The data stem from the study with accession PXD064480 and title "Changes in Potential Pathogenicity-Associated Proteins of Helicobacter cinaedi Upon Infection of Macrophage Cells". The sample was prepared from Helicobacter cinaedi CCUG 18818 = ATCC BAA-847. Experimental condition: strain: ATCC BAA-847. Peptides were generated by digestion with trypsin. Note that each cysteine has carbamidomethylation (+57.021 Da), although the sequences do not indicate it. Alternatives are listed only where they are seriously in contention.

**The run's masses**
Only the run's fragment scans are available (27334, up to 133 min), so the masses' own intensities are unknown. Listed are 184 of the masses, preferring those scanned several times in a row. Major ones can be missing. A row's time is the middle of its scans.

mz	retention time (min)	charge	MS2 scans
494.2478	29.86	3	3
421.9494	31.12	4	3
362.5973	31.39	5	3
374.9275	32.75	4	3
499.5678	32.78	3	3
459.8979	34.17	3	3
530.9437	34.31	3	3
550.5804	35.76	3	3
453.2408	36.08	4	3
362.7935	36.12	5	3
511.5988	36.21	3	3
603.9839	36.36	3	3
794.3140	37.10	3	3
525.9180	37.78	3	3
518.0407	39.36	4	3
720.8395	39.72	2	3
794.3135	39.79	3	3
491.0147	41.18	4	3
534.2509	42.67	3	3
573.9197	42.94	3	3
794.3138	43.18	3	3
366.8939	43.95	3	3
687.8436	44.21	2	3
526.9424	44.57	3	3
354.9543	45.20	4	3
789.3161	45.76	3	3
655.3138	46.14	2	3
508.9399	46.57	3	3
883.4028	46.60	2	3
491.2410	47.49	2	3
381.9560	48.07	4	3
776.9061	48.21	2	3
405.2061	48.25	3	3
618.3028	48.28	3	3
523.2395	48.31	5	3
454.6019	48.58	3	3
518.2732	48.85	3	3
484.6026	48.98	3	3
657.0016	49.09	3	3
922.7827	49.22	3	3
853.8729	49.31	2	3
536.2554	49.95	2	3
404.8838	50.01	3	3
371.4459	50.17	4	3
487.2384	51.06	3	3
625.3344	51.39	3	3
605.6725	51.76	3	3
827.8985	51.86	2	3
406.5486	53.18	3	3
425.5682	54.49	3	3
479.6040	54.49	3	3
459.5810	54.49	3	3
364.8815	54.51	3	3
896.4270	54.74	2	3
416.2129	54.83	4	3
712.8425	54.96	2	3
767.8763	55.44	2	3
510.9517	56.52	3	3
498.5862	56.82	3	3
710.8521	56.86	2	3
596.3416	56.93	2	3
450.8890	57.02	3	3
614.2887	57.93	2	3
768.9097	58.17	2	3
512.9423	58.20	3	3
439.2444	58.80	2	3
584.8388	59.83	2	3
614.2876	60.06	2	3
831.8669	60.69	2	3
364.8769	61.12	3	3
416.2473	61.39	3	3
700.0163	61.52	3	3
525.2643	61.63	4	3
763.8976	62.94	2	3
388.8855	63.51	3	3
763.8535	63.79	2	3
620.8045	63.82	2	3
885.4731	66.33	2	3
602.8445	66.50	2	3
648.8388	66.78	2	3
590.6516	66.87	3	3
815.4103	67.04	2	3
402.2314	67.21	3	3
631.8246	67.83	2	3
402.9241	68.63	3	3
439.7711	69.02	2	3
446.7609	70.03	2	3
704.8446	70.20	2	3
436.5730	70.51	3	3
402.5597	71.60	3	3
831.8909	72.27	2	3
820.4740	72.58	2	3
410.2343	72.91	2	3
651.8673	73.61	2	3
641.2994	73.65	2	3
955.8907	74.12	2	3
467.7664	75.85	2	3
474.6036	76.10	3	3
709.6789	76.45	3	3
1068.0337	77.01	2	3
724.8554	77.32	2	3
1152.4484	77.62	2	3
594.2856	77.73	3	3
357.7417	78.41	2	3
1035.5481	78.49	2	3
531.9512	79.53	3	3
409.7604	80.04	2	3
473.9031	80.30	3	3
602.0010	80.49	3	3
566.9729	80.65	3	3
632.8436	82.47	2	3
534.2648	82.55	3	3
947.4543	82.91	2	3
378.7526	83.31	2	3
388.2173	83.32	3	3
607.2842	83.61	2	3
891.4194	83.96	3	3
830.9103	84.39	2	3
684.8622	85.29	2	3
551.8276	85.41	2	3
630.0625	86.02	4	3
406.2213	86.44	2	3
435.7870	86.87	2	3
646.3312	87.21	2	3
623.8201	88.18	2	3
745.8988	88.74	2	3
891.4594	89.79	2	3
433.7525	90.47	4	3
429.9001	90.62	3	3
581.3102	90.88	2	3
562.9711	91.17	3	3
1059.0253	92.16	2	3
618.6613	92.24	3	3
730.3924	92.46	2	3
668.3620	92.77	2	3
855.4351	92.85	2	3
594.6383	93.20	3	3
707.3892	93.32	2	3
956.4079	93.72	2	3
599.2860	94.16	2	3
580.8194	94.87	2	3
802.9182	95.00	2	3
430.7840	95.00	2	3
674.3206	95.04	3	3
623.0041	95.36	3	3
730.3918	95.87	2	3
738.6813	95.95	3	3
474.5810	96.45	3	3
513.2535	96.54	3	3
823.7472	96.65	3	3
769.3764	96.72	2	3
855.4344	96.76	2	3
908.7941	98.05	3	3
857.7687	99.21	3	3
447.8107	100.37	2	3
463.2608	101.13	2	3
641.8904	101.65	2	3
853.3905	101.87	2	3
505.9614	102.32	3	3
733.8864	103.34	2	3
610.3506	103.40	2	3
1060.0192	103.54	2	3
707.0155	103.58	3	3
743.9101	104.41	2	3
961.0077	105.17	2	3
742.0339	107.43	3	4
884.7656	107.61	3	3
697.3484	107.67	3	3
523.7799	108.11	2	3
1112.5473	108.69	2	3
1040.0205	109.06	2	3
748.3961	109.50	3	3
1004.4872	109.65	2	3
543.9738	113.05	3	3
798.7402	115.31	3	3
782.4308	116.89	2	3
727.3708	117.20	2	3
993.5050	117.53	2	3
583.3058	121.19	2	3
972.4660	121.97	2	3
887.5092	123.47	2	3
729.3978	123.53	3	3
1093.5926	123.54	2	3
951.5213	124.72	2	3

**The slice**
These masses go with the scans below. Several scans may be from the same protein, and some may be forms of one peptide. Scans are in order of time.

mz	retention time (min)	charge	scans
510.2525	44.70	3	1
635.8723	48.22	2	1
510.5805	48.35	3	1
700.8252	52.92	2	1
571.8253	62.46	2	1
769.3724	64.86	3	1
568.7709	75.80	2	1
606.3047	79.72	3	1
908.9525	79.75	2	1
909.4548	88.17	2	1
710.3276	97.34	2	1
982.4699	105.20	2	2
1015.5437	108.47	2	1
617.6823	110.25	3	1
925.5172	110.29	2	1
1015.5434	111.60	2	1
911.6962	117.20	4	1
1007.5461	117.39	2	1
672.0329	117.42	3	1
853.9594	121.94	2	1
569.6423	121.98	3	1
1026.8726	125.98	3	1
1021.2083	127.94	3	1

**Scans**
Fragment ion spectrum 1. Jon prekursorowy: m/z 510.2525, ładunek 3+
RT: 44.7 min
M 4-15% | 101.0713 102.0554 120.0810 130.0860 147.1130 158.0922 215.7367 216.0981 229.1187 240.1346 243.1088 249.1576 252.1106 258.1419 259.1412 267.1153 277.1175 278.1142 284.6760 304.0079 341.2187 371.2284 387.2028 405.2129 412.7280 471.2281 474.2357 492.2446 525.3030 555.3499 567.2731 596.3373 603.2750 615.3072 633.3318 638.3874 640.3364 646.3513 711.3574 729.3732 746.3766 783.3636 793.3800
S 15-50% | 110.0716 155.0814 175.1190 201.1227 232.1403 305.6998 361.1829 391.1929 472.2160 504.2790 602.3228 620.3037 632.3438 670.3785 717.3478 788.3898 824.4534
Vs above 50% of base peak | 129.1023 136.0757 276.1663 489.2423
Annotation:
175.1190	y1
391.1929	y3
504.2790	y4
632.3438	y5
746.3766	y6
276.1663	b2
405.2129	b3
492.2446	b4
620.3037	b5
783.3636	b6
158.0922	y1-NH3
615.3072	y5-NH3
259.1412	b2-NH3
387.2028	b3-H2O
474.2357	b4-H2O
603.2750	b5-NH3
101.0713	imm(Q)
102.0554	imm(E)
120.0810	imm(F)
136.0757	imm(Y)
Hits:
1. KFESQYNQIDTR [high, 99%]
Source protein: Pyruvate carboxylase subunit B (pycB, A0AAI8MM39)

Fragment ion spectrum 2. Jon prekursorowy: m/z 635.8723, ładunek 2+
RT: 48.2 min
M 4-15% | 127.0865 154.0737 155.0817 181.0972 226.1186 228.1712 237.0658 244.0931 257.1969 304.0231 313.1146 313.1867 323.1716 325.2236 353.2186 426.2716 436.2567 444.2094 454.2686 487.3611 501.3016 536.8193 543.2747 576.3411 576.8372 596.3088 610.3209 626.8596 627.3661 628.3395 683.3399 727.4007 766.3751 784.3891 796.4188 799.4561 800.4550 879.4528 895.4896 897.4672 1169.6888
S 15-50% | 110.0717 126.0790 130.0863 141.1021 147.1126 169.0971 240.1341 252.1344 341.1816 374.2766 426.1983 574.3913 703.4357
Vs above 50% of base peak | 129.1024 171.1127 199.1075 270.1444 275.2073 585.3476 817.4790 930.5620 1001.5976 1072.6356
Annotation:
147.1126	y1
275.2073	y2
374.2766	y3
487.3611	y4
574.3913	y5
703.4357	y6
817.4790	y7
930.5620	y8
1001.5976	y9
501.3016	y9++
1072.6356	y10
536.8193	y10++
1169.6888	y11
585.3476	y11++
199.1075	b2
270.1444	b3
341.1816	b4
454.2686	b5
784.3891	b8
897.4672	b9
129.1024	y1-H2O
130.0863	y1-NH3
257.1969	y2-H2O
800.4550	y7-NH3
576.3411	y11-H2O++
576.8372	y11-NH3++
181.0972	b2-H2O
252.1344	b3-H2O
323.1716	b4-H2O
436.2567	b5-H2O
766.3751	b8-H2O
879.4528	b9-H2O
171.1127	a2
313.1867	a4
426.2716	a5
141.1021	PA-CO internal
169.0971	PA internal
228.1712	VK internal
240.1341	PAA internal
244.0931	NE internal
353.2186	PAAL internal
444.2094	LNES internal
Hits:
1. TPAALNESLVKK [high, 99%]
Source protein: Pyruvate carboxylase subunit B (pycB, A0AAI8MM39)

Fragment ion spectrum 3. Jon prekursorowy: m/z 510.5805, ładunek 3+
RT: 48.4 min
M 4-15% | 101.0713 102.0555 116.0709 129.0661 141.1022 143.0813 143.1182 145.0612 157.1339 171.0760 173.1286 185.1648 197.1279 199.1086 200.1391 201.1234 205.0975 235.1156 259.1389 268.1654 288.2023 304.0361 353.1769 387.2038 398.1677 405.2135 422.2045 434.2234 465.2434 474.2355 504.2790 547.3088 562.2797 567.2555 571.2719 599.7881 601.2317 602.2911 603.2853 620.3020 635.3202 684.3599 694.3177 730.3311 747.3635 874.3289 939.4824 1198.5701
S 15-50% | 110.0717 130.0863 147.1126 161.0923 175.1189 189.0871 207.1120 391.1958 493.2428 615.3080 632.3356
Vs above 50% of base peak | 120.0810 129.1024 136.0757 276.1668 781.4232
Compared with scan 1, the neutral mass is about 0.98 Da heavier. The peaks in common include that scan's b2, b3, b5, y1, y3, y4 and y5. Shifted by that mass: scan 1's y6 to 747.3635.
Annotation:
175.1189	y1
391.1958	y3
504.2790	y4
632.3356	y5
747.3635	y6
276.1668	b2
405.2135	b3
620.3020	b5
259.1389	y2-NH3
615.3080	y5-NH3
730.3311	y6-NH3
387.2038	b3-H2O
474.2355	b4-H2O
602.2911	b5-H2O
603.2853	b5-NH3
101.0713	imm(Q)
102.0555	imm(E)
120.0810	imm(F)
136.0757	imm(Y)
Hits:
1. KFESQYN[Deamidated]QIDTR [fairly high, 90%]
Source protein: Pyruvate carboxylase subunit B (pycB, A0AAI8MM39)

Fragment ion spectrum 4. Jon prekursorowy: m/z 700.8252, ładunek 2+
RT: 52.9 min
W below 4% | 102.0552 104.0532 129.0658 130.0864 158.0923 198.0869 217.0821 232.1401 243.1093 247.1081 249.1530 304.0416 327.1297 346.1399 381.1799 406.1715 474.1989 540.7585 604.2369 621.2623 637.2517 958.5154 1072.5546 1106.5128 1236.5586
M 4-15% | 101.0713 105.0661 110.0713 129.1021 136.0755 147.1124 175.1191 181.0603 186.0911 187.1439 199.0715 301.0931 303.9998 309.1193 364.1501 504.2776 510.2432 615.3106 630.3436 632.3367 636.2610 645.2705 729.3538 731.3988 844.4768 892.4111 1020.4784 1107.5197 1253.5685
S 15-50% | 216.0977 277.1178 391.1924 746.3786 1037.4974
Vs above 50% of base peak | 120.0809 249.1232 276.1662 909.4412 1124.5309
Against scan 1, the neutral mass is about 128.10 Da lighter. Recurring here: scan 1's y1, y3, y4, y5 and y6. Moved by the same mass: that scan's b3 to 277.1178 (b2 here), b4 to 364.1501 (b3 here).
Annotation:
175.1191	y1
276.1662	y2
391.1924	y3
504.2776	y4
632.3367	y5
746.3786	y6
909.4412	y7
1037.4974	y8
1124.5309	y9
1253.5685	y10
277.1178	b2
364.1501	b3
158.0923	y1-NH3
615.3106	y5-NH3
729.3538	y6-NH3
892.4111	y7-NH3
1020.4784	y8-NH3
510.2432	y8-H2O++
1106.5128	y9-H2O
1236.5586	y10-NH3
346.1399	b3-H2O
474.1989	b4-H2O
249.1232	a2
198.0869	SQ-H2O internal
199.0715	ES-H2O internal
216.0977	SQ internal
217.0821	ES internal
243.1093	NQ internal
406.1715	QYN internal
101.0713	imm(Q)
102.0552	imm(E)
120.0809	imm(F)
136.0755	imm(Y)
Hits:
1. FESQYNQIDTR [high, 99%]
Source protein: Pyruvate carboxylase subunit B (pycB, A0AAI8MM39)
Apparently also in the isolation window: LSQNNLTPSEVAK, charge 2, m/z 700.87; its peaks: y1 147.1124, y6 630.3436, y8 844.4768, y9 958.5154, y10 1072.5546

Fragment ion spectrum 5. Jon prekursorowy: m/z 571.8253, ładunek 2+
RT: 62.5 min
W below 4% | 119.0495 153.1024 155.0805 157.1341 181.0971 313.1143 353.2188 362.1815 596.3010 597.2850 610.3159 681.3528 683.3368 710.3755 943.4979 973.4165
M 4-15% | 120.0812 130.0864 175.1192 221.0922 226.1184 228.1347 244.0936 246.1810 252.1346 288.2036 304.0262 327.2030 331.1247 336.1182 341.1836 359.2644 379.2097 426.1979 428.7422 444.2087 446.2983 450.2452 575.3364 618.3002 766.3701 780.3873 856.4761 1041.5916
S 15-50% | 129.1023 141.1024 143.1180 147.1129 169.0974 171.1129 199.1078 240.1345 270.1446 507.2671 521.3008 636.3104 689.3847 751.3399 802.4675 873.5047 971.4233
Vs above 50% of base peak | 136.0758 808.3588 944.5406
Against scan 2, the neutral mass is about 128.09 Da lighter. Recurring here: that scan's b2, b3, b4 and y1. Shifted by that mass: scan 2's y3 to 246.1810 (y2 here), y4 to 359.2644 (y3 here), y5 to 446.2983 (y4 here), y6 to 575.3364 (y5 here), y7 to 689.3847 (y6 here).
Annotation:
147.1129	y1
246.1810	y2
359.2644	y3
446.2983	y4
575.3364	y5
689.3847	y6
802.4675	y7
873.5047	y8
944.5406	y9
1041.5916	y10
521.3008	y10++
199.1078	b2
270.1446	b3
341.1836	b4
129.1023	y1-H2O
130.0864	y1-NH3
856.4761	y8-NH3
428.7422	y8-NH3++
181.0971	b2-H2O
252.1346	b3-H2O
766.3701	b8-H2O
171.1129	a2
141.1024	PA-CO internal
169.0974	PA internal
228.1347	LN internal
240.1345	PAA internal
244.0936	NE internal
313.1143	NES-H2O internal
331.1247	NES internal
353.2188	PAAL internal
444.2087	LNES internal
596.3010	PAALNE internal
Hits:
1. TPAALNESLVK [high, 99%]
Source protein: Pyruvate carboxylase subunit B (pycB, A0AAI8MM39)

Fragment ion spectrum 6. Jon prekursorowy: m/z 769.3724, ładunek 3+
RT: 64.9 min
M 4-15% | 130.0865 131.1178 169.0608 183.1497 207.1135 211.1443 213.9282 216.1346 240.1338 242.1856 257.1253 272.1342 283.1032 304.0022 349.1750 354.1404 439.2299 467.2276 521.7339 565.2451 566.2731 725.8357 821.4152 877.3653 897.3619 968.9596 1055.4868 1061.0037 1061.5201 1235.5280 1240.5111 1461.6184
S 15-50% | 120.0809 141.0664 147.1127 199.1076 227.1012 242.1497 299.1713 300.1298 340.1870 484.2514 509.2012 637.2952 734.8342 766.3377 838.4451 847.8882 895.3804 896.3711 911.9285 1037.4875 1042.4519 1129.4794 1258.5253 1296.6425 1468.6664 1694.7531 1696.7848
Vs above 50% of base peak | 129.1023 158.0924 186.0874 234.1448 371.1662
Annotation:
147.1127	y1
234.1448	y2
349.1750	y3
509.2012	y4
637.2952	y5
766.3377	y6
895.3804	y7
1042.4519	y8
521.7339	y8++
1129.4794	y9
565.2451	y9++
1258.5253	y10
1468.6664	y12
734.8342	y12++
1694.7531	y14
847.8882	y14++
911.9285	y15++
1061.0037	y18++
186.0874	b2
300.1298	b3
371.1662	b4
484.2514	b5
838.4451	b8
129.1023	y1-H2O
130.0865	y1-NH3
216.1346	y2-H2O
877.3653	y7-H2O
1240.5111	y10-H2O
725.8357	y12-H2O++
169.0608	b2-NH3
283.1032	b3-NH3
354.1404	b4-NH3
467.2276	b5-NH3
821.4152	b8-NH3
158.0924	a2
272.1342	a3
183.1497	PL-CO internal
199.1076	PE-CO internal
211.1443	PL internal
227.1012	PE internal
242.1856	LK internal
257.1253	ANA internal
299.1713	NAL internal
340.1870	EPL internal
120.0809	imm(F)
Hits:
1. NANALKPEPLESFEEKCDSK [high, 99%]
Source protein: Pyruvate carboxylase subunit B (pycB, A0AAI8MM39)

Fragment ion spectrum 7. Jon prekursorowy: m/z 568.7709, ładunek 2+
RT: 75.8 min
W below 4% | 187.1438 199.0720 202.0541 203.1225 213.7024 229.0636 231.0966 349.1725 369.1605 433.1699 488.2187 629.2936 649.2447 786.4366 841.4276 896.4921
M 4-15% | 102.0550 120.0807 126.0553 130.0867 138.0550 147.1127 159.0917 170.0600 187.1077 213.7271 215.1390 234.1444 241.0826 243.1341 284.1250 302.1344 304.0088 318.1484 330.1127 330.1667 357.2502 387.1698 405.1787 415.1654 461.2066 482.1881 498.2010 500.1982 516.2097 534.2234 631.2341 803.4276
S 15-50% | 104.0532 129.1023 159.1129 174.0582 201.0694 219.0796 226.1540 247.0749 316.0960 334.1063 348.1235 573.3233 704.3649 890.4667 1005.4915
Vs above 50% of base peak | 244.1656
Annotation:
147.1127	y1
244.1656	y2
357.2502	y3
573.3233	y5
704.3649	y6
803.4276	y7
890.4667	y8
1005.4915	y9
247.0749	b2
334.1063	b3
433.1699	b4
129.1023	y1-H2O
130.0867	y1-NH3
226.1540	y2-H2O
229.0636	b2-H2O
316.0960	b3-H2O
415.1654	b4-H2O
219.0796	a2
405.1787	a4
159.1129	SV-CO internal
187.1077	SV internal
215.1390	EI-CO internal
243.1341	EI internal
284.1250	DSV-H2O internal
302.1344	DSV internal
318.1484	SVM internal
330.1127	MSE-H2O internal
330.1667	SEI internal
348.1235	MSE internal
461.2066	MSEI internal
102.0550	imm(E)
104.0532	imm(M)
Hits:
1. MDSVMSEIPK [high, 99%]
Source protein: Pyruvate carboxylase subunit B (pycB, A0AAI8MM39)

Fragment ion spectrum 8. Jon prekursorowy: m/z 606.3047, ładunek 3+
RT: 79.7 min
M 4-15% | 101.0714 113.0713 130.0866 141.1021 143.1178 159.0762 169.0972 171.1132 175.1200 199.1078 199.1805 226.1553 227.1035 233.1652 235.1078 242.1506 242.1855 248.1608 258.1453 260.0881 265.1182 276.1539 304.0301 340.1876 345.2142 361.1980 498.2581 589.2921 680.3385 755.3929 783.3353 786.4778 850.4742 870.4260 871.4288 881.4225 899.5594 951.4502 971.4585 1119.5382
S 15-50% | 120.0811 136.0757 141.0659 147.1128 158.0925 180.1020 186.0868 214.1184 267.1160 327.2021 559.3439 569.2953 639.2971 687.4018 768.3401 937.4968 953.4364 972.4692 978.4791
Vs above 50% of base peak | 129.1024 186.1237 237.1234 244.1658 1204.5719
Annotation:
147.1128	y1
276.1539	y2
639.2971	y5
768.3401	y6
881.4225	y7
978.4791	y8
1204.5719	y10
186.0868	b2
129.1024	y1-H2O
130.0866	y1-NH3
258.1453	y2-H2O
158.0925	a2
340.1876	EPL internal
120.0811	imm(F)
Hits:
1. NAN[Deamidated]ALKPEPLESFEEK [fairly high, 85%]
Source protein: Pyruvate carboxylase subunit B (pycB, A0AAI8MM39)

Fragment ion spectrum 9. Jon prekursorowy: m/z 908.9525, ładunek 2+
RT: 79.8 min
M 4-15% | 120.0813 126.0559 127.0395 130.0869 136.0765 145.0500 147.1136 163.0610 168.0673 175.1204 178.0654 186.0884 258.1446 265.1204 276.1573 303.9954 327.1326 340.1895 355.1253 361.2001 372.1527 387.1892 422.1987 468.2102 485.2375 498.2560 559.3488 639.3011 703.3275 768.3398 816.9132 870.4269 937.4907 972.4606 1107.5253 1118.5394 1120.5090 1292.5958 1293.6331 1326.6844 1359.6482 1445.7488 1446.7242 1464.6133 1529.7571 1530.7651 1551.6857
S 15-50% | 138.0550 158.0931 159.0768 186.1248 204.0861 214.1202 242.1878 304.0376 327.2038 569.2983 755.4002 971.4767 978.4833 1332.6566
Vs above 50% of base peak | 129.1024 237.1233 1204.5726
The same neutral mass as scan 8, in a different charge state and at about the same time. Shared peaks include that scan's b2, y1, y2, y5, y6, y8 and y10.
Annotation:
147.1136	y1
276.1573	y2
639.3011	y5
768.3398	y6
978.4833	y8
1107.5253	y9
1204.5726	y10
1445.7488	y12
186.0884	b2
372.1527	b4
485.2375	b5
129.1024	y1-H2O
130.0869	y1-NH3
258.1446	y2-H2O
387.1892	y3-H2O
355.1253	b4-NH3
468.2102	b5-NH3
158.0931	a2
340.1895	EPL internal
703.3275	PLESFE internal
120.0813	imm(F)
Hits:
1. NAN[Deamidated]ALKPEPLESFEEK [fairly high, 90%]
2. N[Deamidated]ANALKPEPLESFEEK [very low, 5%]
Source protein: Pyruvate carboxylase subunit B (pycB, A0AAI8MM39)

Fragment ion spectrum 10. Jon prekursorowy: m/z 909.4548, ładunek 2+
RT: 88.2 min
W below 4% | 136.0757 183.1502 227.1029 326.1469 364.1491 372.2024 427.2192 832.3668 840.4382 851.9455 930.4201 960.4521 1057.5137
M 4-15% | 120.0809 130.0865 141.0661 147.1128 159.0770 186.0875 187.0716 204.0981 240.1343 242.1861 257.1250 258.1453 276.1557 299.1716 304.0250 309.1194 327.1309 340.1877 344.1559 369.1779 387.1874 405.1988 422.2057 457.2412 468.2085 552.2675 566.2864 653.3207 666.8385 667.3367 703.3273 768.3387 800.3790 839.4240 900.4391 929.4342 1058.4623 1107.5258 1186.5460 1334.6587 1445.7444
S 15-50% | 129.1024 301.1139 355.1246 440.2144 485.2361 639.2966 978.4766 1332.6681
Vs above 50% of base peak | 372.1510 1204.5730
Annotation:
147.1128	y1
276.1557	y2
405.1988	y3
552.2675	y4
639.2966	y5
768.3387	y6
978.4766	y8
1107.5258	y9
1204.5730	y10
1332.6681	y11
666.8385	y11++
1445.7444	y12
186.0875	b2
301.1139	b3
372.1510	b4
485.2361	b5
839.4240	b8
129.1024	y1-H2O
130.0865	y1-NH3
258.1453	y2-H2O
387.1874	y3-H2O
355.1246	b4-NH3
468.2085	b5-NH3
344.1559	a4
457.2412	a5
900.4391	prec-NH3++
159.0770	AN[Deamidated]-CO internal
187.0716	AN[Deamidated] internal
227.1029	PE internal
242.1861	LK internal
340.1877	EPL internal
364.1491	ESF internal
427.2192	PLES internal
566.2864	PEPLE internal
703.3273	PLESFE internal
120.0809	imm(F)
667.3367	y11++ 13C
Hits:
1. NAN[Deamidated]ALKPEPLESFEEK with an M+1 precursor [low, 55%]
2. N[Deamidated]ANALKPEPLESFEEK with an M+1 precursor [very low, 35%]
Source protein: Pyruvate carboxylase subunit B (pycB, A0AAI8MM39)

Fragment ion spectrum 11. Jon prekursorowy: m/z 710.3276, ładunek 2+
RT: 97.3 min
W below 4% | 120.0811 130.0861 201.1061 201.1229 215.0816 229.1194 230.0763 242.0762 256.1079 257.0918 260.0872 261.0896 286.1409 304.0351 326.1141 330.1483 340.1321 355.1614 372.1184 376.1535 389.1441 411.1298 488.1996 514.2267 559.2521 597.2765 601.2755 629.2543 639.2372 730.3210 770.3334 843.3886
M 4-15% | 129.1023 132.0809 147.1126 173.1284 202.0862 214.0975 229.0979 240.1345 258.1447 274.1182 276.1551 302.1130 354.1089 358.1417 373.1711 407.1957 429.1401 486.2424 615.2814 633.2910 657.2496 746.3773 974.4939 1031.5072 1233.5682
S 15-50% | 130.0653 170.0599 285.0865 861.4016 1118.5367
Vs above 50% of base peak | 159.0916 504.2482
Annotation:
147.1126	y1
276.1551	y2
407.1957	y3
504.2482	y4
633.2910	y5
746.3773	y6
861.4016	y7
974.4939	y8
1031.5072	y9
1118.5367	y10
1233.5682	y11
302.1130	b2
389.1441	b3
559.2521	b5
129.1023	y1-H2O
130.0861	y1-NH3
258.1447	y2-H2O
486.2424	y4-H2O
615.2814	y5-H2O
843.3886	y7-H2O
274.1182	a2
201.1229	LD-CO internal
229.1194	LD internal
242.0762	DSG-H2O internal
260.0872	DSG internal
261.0896	ME internal
286.1409	GLD internal
340.1321	EPM-H2O internal
358.1417	EPM internal
373.1711	DSGL internal
159.0916	imm(W)
Hits:
1. WDSGLDLEPMEK [high, 99%]
Source protein: Pyruvate carboxylase subunit B (pycB, A0AAI8MM39)

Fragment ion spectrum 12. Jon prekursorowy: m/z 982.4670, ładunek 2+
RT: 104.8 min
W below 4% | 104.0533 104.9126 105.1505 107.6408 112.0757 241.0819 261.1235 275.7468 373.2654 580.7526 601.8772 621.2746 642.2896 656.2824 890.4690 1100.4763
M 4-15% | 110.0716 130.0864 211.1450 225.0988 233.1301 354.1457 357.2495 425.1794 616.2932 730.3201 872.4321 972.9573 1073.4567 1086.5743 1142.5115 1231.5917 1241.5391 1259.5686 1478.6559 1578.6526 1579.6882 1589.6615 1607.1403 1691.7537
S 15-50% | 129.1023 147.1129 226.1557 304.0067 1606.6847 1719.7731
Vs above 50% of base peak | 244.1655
Annotation:
147.1129	y1
244.1655	y2
357.2495	y3
890.4690	y8
580.7526	b10++
1259.5686	b11
1606.6847	b14
1719.7731	b15
129.1023	y1-H2O
130.0864	y1-NH3
226.1557	y2-H2O
241.0819	b2-NH3
425.1794	b4-H2O
730.3201	b13-H2O++
1589.6615	b14-NH3
972.9573	prec-H2O++
211.1450	IP internal
104.0533	imm(M)
Hits:
1. EQNALDRMDSVMSEIPK with an M+1 precursor [fairly high, 90%]
Source protein: Pyruvate carboxylase subunit B (pycB, A0AAI8MM39)

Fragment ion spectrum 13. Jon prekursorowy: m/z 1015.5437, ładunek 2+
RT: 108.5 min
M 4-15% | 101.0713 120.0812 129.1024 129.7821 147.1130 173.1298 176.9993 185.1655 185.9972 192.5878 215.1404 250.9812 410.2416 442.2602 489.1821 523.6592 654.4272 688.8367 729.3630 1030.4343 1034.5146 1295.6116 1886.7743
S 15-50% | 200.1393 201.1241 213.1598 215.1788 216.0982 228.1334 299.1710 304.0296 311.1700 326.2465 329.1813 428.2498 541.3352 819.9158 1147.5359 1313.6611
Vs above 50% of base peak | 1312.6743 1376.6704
Annotation:
147.1130	y1
1376.6704	y13
688.8367	y13++
213.1598	b2
326.2465	b3
541.3352	b5
129.1024	y1-H2O
1312.6743	y13-CH4SO
185.1655	a2
311.1700	LSQ-H2O internal
329.1813	LSQ internal
101.0713	imm(Q)
Hits:
1. VLLSQIPGGMISNM[Oxidation]ANQLK [medium, 80%]
2. VLLSQIPGGM[Oxidation]ISNMANQLK [very low, 10%]
Source protein: Pyruvate carboxylase subunit B (pycB, A0AAI8MM39)

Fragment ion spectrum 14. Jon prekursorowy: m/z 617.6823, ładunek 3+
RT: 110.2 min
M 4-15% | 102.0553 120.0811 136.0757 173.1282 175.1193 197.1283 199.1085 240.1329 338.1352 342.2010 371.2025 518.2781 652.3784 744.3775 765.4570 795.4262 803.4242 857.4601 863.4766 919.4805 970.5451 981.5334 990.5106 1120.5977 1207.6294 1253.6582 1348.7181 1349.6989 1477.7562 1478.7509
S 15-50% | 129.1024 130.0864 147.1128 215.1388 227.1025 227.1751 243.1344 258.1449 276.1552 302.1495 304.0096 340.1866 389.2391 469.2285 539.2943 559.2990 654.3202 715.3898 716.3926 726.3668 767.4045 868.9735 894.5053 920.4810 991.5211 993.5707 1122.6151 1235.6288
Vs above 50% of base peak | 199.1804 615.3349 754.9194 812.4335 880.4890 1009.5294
Annotation:
147.1128	y1
276.1552	y2
389.2391	y3
518.2781	y4
615.3349	y5
744.3775	y6
857.4601	y7
970.5451	y8
1253.6582	y11
754.9194	y13++
812.4335	y14++
868.9735	y15++
227.1751	b2
342.2010	b3
765.4570	b7
880.4890	b8
993.5707	b9
129.1024	y1-H2O
130.0864	y1-NH3
258.1449	y2-H2O
726.3668	y6-H2O
803.4242	y14-H2O++
199.1804	a2
199.1085	EP-CO internal
215.1388	LE-CO internal
227.1025	EP internal
243.1344	LE internal
340.1866	LEP internal
371.2025	DVR internal
469.2285	LEPE internal
102.0553	imm(E)
Hits:
1. IIDVRPADLLEPELEK with an M+1 precursor [high, 99%]
Source protein: Pyruvate carboxylase subunit B (pycB, A0AAI8MM39)

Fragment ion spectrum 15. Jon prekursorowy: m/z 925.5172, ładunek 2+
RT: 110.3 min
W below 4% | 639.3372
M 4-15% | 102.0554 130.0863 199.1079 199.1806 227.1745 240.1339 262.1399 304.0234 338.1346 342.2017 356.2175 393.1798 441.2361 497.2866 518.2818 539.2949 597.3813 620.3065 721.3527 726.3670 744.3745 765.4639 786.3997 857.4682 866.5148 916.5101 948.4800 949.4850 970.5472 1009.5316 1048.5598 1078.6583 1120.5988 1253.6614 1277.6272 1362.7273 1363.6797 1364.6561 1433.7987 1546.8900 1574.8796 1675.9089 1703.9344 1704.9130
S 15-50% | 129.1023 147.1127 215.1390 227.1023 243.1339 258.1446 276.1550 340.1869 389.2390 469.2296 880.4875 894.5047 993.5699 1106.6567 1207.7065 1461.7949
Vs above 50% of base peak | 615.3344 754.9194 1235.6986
Annotation:
147.1127	y1
276.1550	y2
389.2390	y3
518.2818	y4
615.3344	y5
744.3745	y6
857.4682	y7
970.5472	y8
1253.6614	y11
754.9194	y13++
227.1745	b2
342.2017	b3
765.4639	b7
880.4875	b8
993.5699	b9
497.2866	b9++
1106.6567	b10
1235.6986	b11
1461.7949	b13
1574.8796	b14
1703.9344	b15
129.1023	y1-H2O
130.0863	y1-NH3
258.1446	y2-H2O
726.3670	y6-H2O
199.1806	a2
1078.6583	a10
1207.7065	a11
1433.7987	a13
1546.8900	a14
916.5101	prec-H2O++
199.1079	EP-CO internal
227.1023	EP internal
340.1869	LEP internal
469.2296	LEPE internal
639.3372	PADLLE internal
102.0554	imm(E)
Hits:
1. IIDVRPADLLEPELEK [high, 99%]
Source protein: Pyruvate carboxylase subunit B (pycB, A0AAI8MM39)
Apparently also in the isolation window: LELESNDVNLTNIMDK, charge 2, m/z 924.46; its peaks: b2 243.1339, y2 262.1399, b3 356.2175, y3 393.1798, y5 620.3065, y6 721.3527, y8 948.4800

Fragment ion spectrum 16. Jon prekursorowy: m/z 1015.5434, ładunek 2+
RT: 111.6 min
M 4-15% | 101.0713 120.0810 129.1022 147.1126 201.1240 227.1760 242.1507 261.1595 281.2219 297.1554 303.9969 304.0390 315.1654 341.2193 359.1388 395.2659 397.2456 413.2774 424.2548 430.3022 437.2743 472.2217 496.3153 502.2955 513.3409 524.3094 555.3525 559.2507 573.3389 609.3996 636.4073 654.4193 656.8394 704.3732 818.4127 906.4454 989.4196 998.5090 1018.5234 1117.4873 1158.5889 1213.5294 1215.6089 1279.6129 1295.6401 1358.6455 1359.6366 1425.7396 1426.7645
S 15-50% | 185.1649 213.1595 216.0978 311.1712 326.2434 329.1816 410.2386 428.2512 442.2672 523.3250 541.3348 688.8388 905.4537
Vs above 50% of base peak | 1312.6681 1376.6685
Annotation:
147.1126	y1
502.2955	y4
573.3389	y5
704.3732	y6
818.4127	y7
905.4537	y8
1018.5234	y9
1279.6129	y12
1376.6685	y13
688.8388	y13++
213.1595	b2
326.2434	b3
413.2774	b4
541.3348	b5
654.4193	b6
129.1022	y1-H2O
1158.5889	y11-CH4SO
1215.6089	y12-CH4SO
1312.6681	y13-CH4SO
1358.6455	y13-H2O
1359.6366	y13-NH3
656.8394	y13-CH4SO++
395.2659	b4-H2O
523.3250	b5-H2O
524.3094	b5-NH3
636.4073	b6-H2O
185.1649	a2
513.3409	a5
201.1240	LS internal
216.0978	SQ internal
227.1760	LL internal
242.1507	QI internal
297.1554	ISN-H2O internal
311.1712	LSQ-H2O internal
315.1654	ISN internal
329.1816	LSQ internal
359.1388	PGGM[Oxidation] internal
442.2672	LLSQ internal
472.2217	PGGM[Oxidation]I internal
559.2507	PGGM[Oxidation]IS internal
101.0713	imm(Q)
Hits:
1. VLLSQIPGGM[Oxidation]ISNMANQLK [high, 99%]
Source protein: Pyruvate carboxylase subunit B (pycB, A0AAI8MM39)

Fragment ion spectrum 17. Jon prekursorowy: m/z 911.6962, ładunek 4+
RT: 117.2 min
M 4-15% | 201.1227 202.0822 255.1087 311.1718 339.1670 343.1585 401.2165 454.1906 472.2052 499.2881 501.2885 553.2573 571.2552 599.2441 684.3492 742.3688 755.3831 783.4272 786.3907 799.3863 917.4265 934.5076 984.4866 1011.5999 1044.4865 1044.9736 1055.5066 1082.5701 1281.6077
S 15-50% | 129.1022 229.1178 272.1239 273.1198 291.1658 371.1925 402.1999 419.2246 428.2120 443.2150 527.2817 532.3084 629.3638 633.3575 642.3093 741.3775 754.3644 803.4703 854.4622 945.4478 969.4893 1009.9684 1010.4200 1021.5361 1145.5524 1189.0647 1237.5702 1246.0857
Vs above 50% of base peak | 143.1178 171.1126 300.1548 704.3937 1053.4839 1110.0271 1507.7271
Annotation:
291.1658	y3
419.2246	y4
532.3084	y5
633.3575	y6
704.3937	y7
803.4703	y8
934.5076	y9
1021.5361	y10
1507.7271	y14
754.3644	y14++
945.4478	y18++
1009.9684	y19++
1053.4839	y20++
1110.0271	y21++
1145.5524	y22++
1189.0647	y23++
1246.0857	y24++
1281.6077	y25++
171.1126	b2
300.1548	b3
371.1925	b4
428.2120	b5
527.2817	b6
642.3093	b7
741.3775	b8
854.4622	b9
969.4893	b10
1082.5701	b11
129.1022	y1-H2O
401.2165	y4-H2O
402.1999	y4-NH3
1044.4865	y20-H2O++
1044.9736	y20-NH3++
1237.5702	y24-NH3++
143.1178	a2
499.2881	a6
201.1227	LS internal
202.0822	NS internal
229.1178	VE internal
255.1087	ANS-H2O internal
272.1239	GVD internal
273.1198	ANS internal
343.1585	AGVD internal
443.2150	DVLD internal
Hits:
1. AVEAGVDVLDLANSALSEGTSHPCTQSMVATLQGSK [high, 99%]
Source protein: Pyruvate carboxylase subunit B (pycB, A0AAI8MM39)

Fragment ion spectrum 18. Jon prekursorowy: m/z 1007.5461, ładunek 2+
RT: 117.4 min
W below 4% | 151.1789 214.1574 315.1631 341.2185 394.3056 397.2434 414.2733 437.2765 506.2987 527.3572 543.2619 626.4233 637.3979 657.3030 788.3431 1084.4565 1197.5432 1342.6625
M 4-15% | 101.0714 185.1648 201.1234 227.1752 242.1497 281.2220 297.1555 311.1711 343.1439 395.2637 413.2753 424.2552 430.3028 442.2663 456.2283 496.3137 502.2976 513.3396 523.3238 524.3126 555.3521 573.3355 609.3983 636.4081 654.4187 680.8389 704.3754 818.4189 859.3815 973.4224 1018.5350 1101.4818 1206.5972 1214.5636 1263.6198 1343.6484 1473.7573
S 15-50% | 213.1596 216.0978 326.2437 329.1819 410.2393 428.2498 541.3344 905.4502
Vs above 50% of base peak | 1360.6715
Against scan 16, the neutral mass is about 15.99 Da lighter. Recurring here: that scan's b5, b6, y4, y5, y6, y7, y8 and y9. Moved by the same mass, divided by the ion's charge: that scan's y12 to 1263.6198, y13 to 1360.6715, y13++ to 680.8389.
Annotation:
502.2976	y4
573.3355	y5
704.3754	y6
818.4189	y7
905.4502	y8
1018.5350	y9
1206.5972	y11
1263.6198	y12
1360.6715	y13
680.8389	y13++
1473.7573	y14
213.1596	b2
326.2437	b3
413.2753	b4
541.3344	b5
654.4187	b6
1342.6625	y13-H2O
1343.6484	y13-NH3
395.2637	b4-H2O
523.3238	b5-H2O
524.3126	b5-NH3
636.4081	b6-H2O
637.3979	b6-NH3
185.1648	a2
513.3396	a5
626.4233	a6
201.1234	LS internal
216.0978	SQ internal
227.1752	LL internal
242.1497	QI internal
311.1711	LSQ-H2O internal
329.1819	LSQ internal
343.1439	PGGM internal
442.2663	LLSQ internal
456.2283	PGGMI internal
543.2619	PGGMIS internal
101.0714	imm(Q)
Hits:
1. VLLSQIPGGMISNMANQLK [high, 99%]
Source protein: Pyruvate carboxylase subunit B (pycB, A0AAI8MM39)

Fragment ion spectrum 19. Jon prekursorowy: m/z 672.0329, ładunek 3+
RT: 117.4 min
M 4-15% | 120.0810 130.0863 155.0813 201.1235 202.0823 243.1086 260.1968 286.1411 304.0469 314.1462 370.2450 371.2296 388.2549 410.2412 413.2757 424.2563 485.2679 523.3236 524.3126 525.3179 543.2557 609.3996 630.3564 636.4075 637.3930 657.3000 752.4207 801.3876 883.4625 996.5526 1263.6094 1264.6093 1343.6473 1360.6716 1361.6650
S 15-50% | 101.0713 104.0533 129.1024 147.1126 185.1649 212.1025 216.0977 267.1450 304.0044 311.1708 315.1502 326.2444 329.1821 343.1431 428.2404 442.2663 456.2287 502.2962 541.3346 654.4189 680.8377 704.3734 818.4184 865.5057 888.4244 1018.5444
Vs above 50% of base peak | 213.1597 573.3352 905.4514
The same neutral mass as scan 18, at another charge and at about the same time. Shared peaks include that scan's y4, y5, y6, y7, y8, y12, y13 and y13++.
Annotation:
147.1126	y1
260.1968	y2
388.2549	y3
502.2962	y4
573.3352	y5
704.3734	y6
818.4184	y7
905.4514	y8
1263.6094	y12
1360.6716	y13
680.8377	y13++
213.1597	b2
326.2444	b3
413.2757	b4
541.3346	b5
654.4189	b6
865.5057	b9
996.5526	b10
129.1024	y1-H2O
130.0863	y1-NH3
370.2450	y3-H2O
371.2296	y3-NH3
485.2679	y4-NH3
801.3876	y7-NH3
888.4244	y8-NH3
1343.6473	y13-NH3
523.3236	b5-H2O
524.3126	b5-NH3
636.4075	b6-H2O
637.3930	b6-NH3
185.1649	a2
155.0813	PG internal
201.1235	LS internal
202.0823	SN internal
212.1025	PGG internal
216.0977	SQ internal
243.1086	NQ internal
311.1708	LSQ-H2O internal
314.1462	ANQ internal
329.1821	LSQ internal
343.1431	PGGM internal
442.2663	LLSQ internal
456.2287	PGGMI internal
543.2557	PGGMIS internal
101.0713	imm(Q)
104.0533	imm(M)
1264.6093	y12 13C
1361.6650	y13 13C
Hits:
1. VLLSQIPGGMISNMANQLK [high, 99%]
Source protein: Pyruvate carboxylase subunit B (pycB, A0AAI8MM39)

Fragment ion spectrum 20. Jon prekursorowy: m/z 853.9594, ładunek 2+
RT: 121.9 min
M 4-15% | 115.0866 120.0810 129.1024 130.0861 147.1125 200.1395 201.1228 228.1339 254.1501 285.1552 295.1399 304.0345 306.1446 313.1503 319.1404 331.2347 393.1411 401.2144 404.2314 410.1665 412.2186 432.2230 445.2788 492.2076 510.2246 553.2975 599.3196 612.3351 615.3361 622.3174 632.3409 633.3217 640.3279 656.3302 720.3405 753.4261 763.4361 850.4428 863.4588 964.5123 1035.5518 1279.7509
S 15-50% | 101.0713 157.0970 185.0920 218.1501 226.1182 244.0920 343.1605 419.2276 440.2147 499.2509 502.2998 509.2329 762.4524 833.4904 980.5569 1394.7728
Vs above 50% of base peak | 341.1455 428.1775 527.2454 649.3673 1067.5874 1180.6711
Annotation:
147.1125	y1
218.1501	y2
331.2347	y3
445.2788	y4
502.2998	y5
649.3673	y6
762.4524	y7
833.4904	y8
980.5569	y9
1067.5874	y10
1180.6711	y11
1279.7509	y12
1394.7728	y13
185.0920	b2
313.1503	b3
428.1775	b4
527.2454	b5
640.3279	b6
129.1024	y1-H2O
130.0861	y1-NH3
200.1395	y2-H2O
201.1228	y2-NH3
632.3409	y6-NH3
295.1399	b3-H2O
410.1665	b4-H2O
509.2329	b5-H2O
510.2246	b5-NH3
622.3174	b6-H2O
157.0970	a2
285.1552	a3
499.2509	a5
612.3351	a6
226.1182	PQ internal
228.1339	NI internal
244.0920	QD internal
306.1446	SFA internal
319.1404	FGN internal
341.1455	PQD internal
343.1605	QDV internal
419.2276	ISFA internal
432.2230	IFGN internal
440.2147	PQDV internal
553.2975	PQDVI internal
101.0713	imm(Q)
120.0810	imm(F)
Hits:
1. SPQDVISFAIFGNIAK [high, 99%]
Source protein: Pyruvate carboxylase subunit B (pycB, A0AAI8MM39)

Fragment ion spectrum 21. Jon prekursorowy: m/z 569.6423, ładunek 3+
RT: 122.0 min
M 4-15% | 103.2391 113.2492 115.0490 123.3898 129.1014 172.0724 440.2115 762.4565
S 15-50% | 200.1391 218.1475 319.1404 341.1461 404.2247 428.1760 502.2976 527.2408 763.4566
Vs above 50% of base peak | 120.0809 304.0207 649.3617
Same neutral mass as scan 20, at another charge and at about the same time. Recurring here: that scan's b4, b5, y2, y5, y6 and y7.
Annotation:
218.1475	y2
502.2976	y5
649.3617	y6
762.4565	y7
428.1760	b4
527.2408	b5
129.1014	y1-H2O
200.1391	y2-H2O
172.0724	GN internal
319.1404	FGN internal
341.1461	PQD internal
440.2115	PQDV internal
120.0809	imm(F)
Hits:
1. SPQDVISFAIFGNIAK [fairly high, 90%]
Source protein: Pyruvate carboxylase subunit B (pycB, A0AAI8MM39)

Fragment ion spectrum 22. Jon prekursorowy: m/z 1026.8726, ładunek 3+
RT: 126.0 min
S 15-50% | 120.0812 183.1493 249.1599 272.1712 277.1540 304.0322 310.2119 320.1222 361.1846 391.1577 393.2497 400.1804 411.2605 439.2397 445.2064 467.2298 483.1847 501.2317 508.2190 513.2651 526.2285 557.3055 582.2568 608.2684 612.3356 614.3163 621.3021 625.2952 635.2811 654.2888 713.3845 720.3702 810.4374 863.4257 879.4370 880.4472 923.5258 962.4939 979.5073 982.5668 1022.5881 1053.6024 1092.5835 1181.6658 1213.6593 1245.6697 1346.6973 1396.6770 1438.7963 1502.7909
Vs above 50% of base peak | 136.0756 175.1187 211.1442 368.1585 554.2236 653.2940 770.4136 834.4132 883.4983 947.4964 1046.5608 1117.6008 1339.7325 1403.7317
Annotation:
175.1187	y1
361.1846	y3
508.2190	y4
621.3021	y5
720.3702	y6
834.4132	y7
947.4964	y8
1046.5608	y9
1117.6008	y10
1245.6697	y11
1346.6973	y12
1403.7317	y13
1502.7909	y14
391.1577	b4
554.2236	b5
653.2940	b6
863.4257	b8
962.4939	b9
557.3055	y5-CH4SO
770.4136	y7-CH4SO
883.4983	y8-CH4SO
982.5668	y9-CH4SO
1053.6024	y10-CH4SO
1181.6658	y11-CH4SO
1339.7325	y13-CH4SO
1438.7963	y14-CH4SO
635.2811	b6-H2O
526.2285	a5
625.2952	a6
183.1493	PL-CO internal
211.1442	PL internal
310.2119	VPL internal
320.1222	DFG internal
368.1585	FGY internal
400.1804	PSSQ internal
411.2605	PLVT internal
467.2298	FGYV internal
483.1847	DFGY internal
513.2651	PSSQI internal
612.3356	PSSQIV internal
120.0812	imm(F)
136.0756	imm(Y)
Hits:
1. ADFGYVPLVTPSSQIVGTQAVLNVLM[Oxidation]GER with an M+1 precursor [high, 98%]
Source protein: Pyruvate carboxylase subunit B (pycB, A0AAI8MM39)

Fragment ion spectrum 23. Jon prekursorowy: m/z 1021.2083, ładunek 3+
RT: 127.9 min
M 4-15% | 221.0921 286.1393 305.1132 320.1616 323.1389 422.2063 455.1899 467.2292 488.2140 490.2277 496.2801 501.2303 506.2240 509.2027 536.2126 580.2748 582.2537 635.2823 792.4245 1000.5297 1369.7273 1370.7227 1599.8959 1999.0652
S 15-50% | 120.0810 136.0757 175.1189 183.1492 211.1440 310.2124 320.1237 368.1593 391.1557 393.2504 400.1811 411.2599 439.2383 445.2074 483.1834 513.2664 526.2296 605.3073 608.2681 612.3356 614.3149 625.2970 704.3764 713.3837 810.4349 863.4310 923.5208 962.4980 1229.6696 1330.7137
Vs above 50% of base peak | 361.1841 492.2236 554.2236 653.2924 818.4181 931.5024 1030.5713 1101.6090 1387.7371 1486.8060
Annotation:
175.1189	y1
361.1841	y3
492.2236	y4
605.3073	y5
704.3764	y6
818.4181	y7
931.5024	y8
1030.5713	y9
1101.6090	y10
1229.6696	y11
1330.7137	y12
1387.7371	y13
1486.8060	y14
1599.8959	y15
1999.0652	y19
554.2236	b5
653.2924	b6
863.4310	b8
962.4980	b9
1369.7273	y13-H2O
536.2126	b5-H2O
635.2823	b6-H2O
526.2296	a5
625.2970	a6
183.1492	PL-CO internal
211.1440	PL internal
221.0921	GY internal
286.1393	TPS internal
310.2124	VPL internal
320.1237	DFG internal
320.1616	GYV internal
368.1593	FGY internal
400.1811	PSSQ internal
411.2599	PLVT internal
467.2292	FGYV internal
513.2664	PSSQI internal
612.3356	PSSQIV internal
120.0810	imm(F)
136.0757	imm(Y)
1370.7227	y13-H2O 13C
Hits:
1. ADFGYVPLVTPSSQIVGTQAVLNVLMGER [high, 99%]
Source protein: Pyruvate carboxylase subunit B (pycB, A0AAI8MM39)

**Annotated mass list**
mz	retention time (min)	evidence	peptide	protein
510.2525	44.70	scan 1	KFESQYNQIDTR	pycB
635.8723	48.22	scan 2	TPAALNESLVKK	pycB
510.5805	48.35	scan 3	KFESQYN[Deamidated]QIDTR	pycB
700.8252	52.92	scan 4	FESQYNQIDTR	pycB
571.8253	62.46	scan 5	TPAALNESLVK	pycB
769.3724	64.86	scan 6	NANALKPEPLESFEEKCDSK	pycB
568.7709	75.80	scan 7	MDSVMSEIPK	pycB
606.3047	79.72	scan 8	NAN[Deamidated]ALKPEPLESFEEK	pycB
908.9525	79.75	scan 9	NAN[Deamidated]ALKPEPLESFEEK (site uncertain)	pycB
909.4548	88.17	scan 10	NAN[Deamidated]ALKPEPLESFEEK with an M+1 precursor (uncertain)	pycB
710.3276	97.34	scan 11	WDSGLDLEPMEK	pycB
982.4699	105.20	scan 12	EQNALDRMDSVMSEIPK with an M+1 precursor	pycB
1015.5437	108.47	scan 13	VLLSQIPGGMISNM[Oxidation]ANQLK (site uncertain)	pycB
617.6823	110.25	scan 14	IIDVRPADLLEPELEK with an M+1 precursor	pycB
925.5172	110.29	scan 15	IIDVRPADLLEPELEK	pycB
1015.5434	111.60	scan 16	VLLSQIPGGM[Oxidation]ISNMANQLK	pycB
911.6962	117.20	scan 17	AVEAGVDVLDLANSALSEGTSHPCTQSMVATLQGSK	pycB
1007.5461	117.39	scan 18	VLLSQIPGGMISNMANQLK	pycB
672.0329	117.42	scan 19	VLLSQIPGGMISNMANQLK	pycB
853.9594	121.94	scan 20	SPQDVISFAIFGNIAK	pycB
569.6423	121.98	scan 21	SPQDVISFAIFGNIAK	pycB
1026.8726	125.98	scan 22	ADFGYVPLVTPSSQIVGTQAVLNVLM[Oxidation]GER with an M+1 precursor	pycB
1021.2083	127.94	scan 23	ADFGYVPLVTPSSQIVGTQAVLNVLMGER	pycB

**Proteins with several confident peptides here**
- Scans 1, 2, 3, 4, 5, 6, 7, 8, 9, 10, 11, 12, 13, 14, 15, 16, 17, 18, 19, 20, 21, 22 and 23: 14 peptides of Pyruvate carboxylase subunit B (pycB, A0AAI8MM39). These scans cover residues 216-263, 277-324, 327-355, 374-385, 393-408, 419-434 and 441-460 of its 599 residues.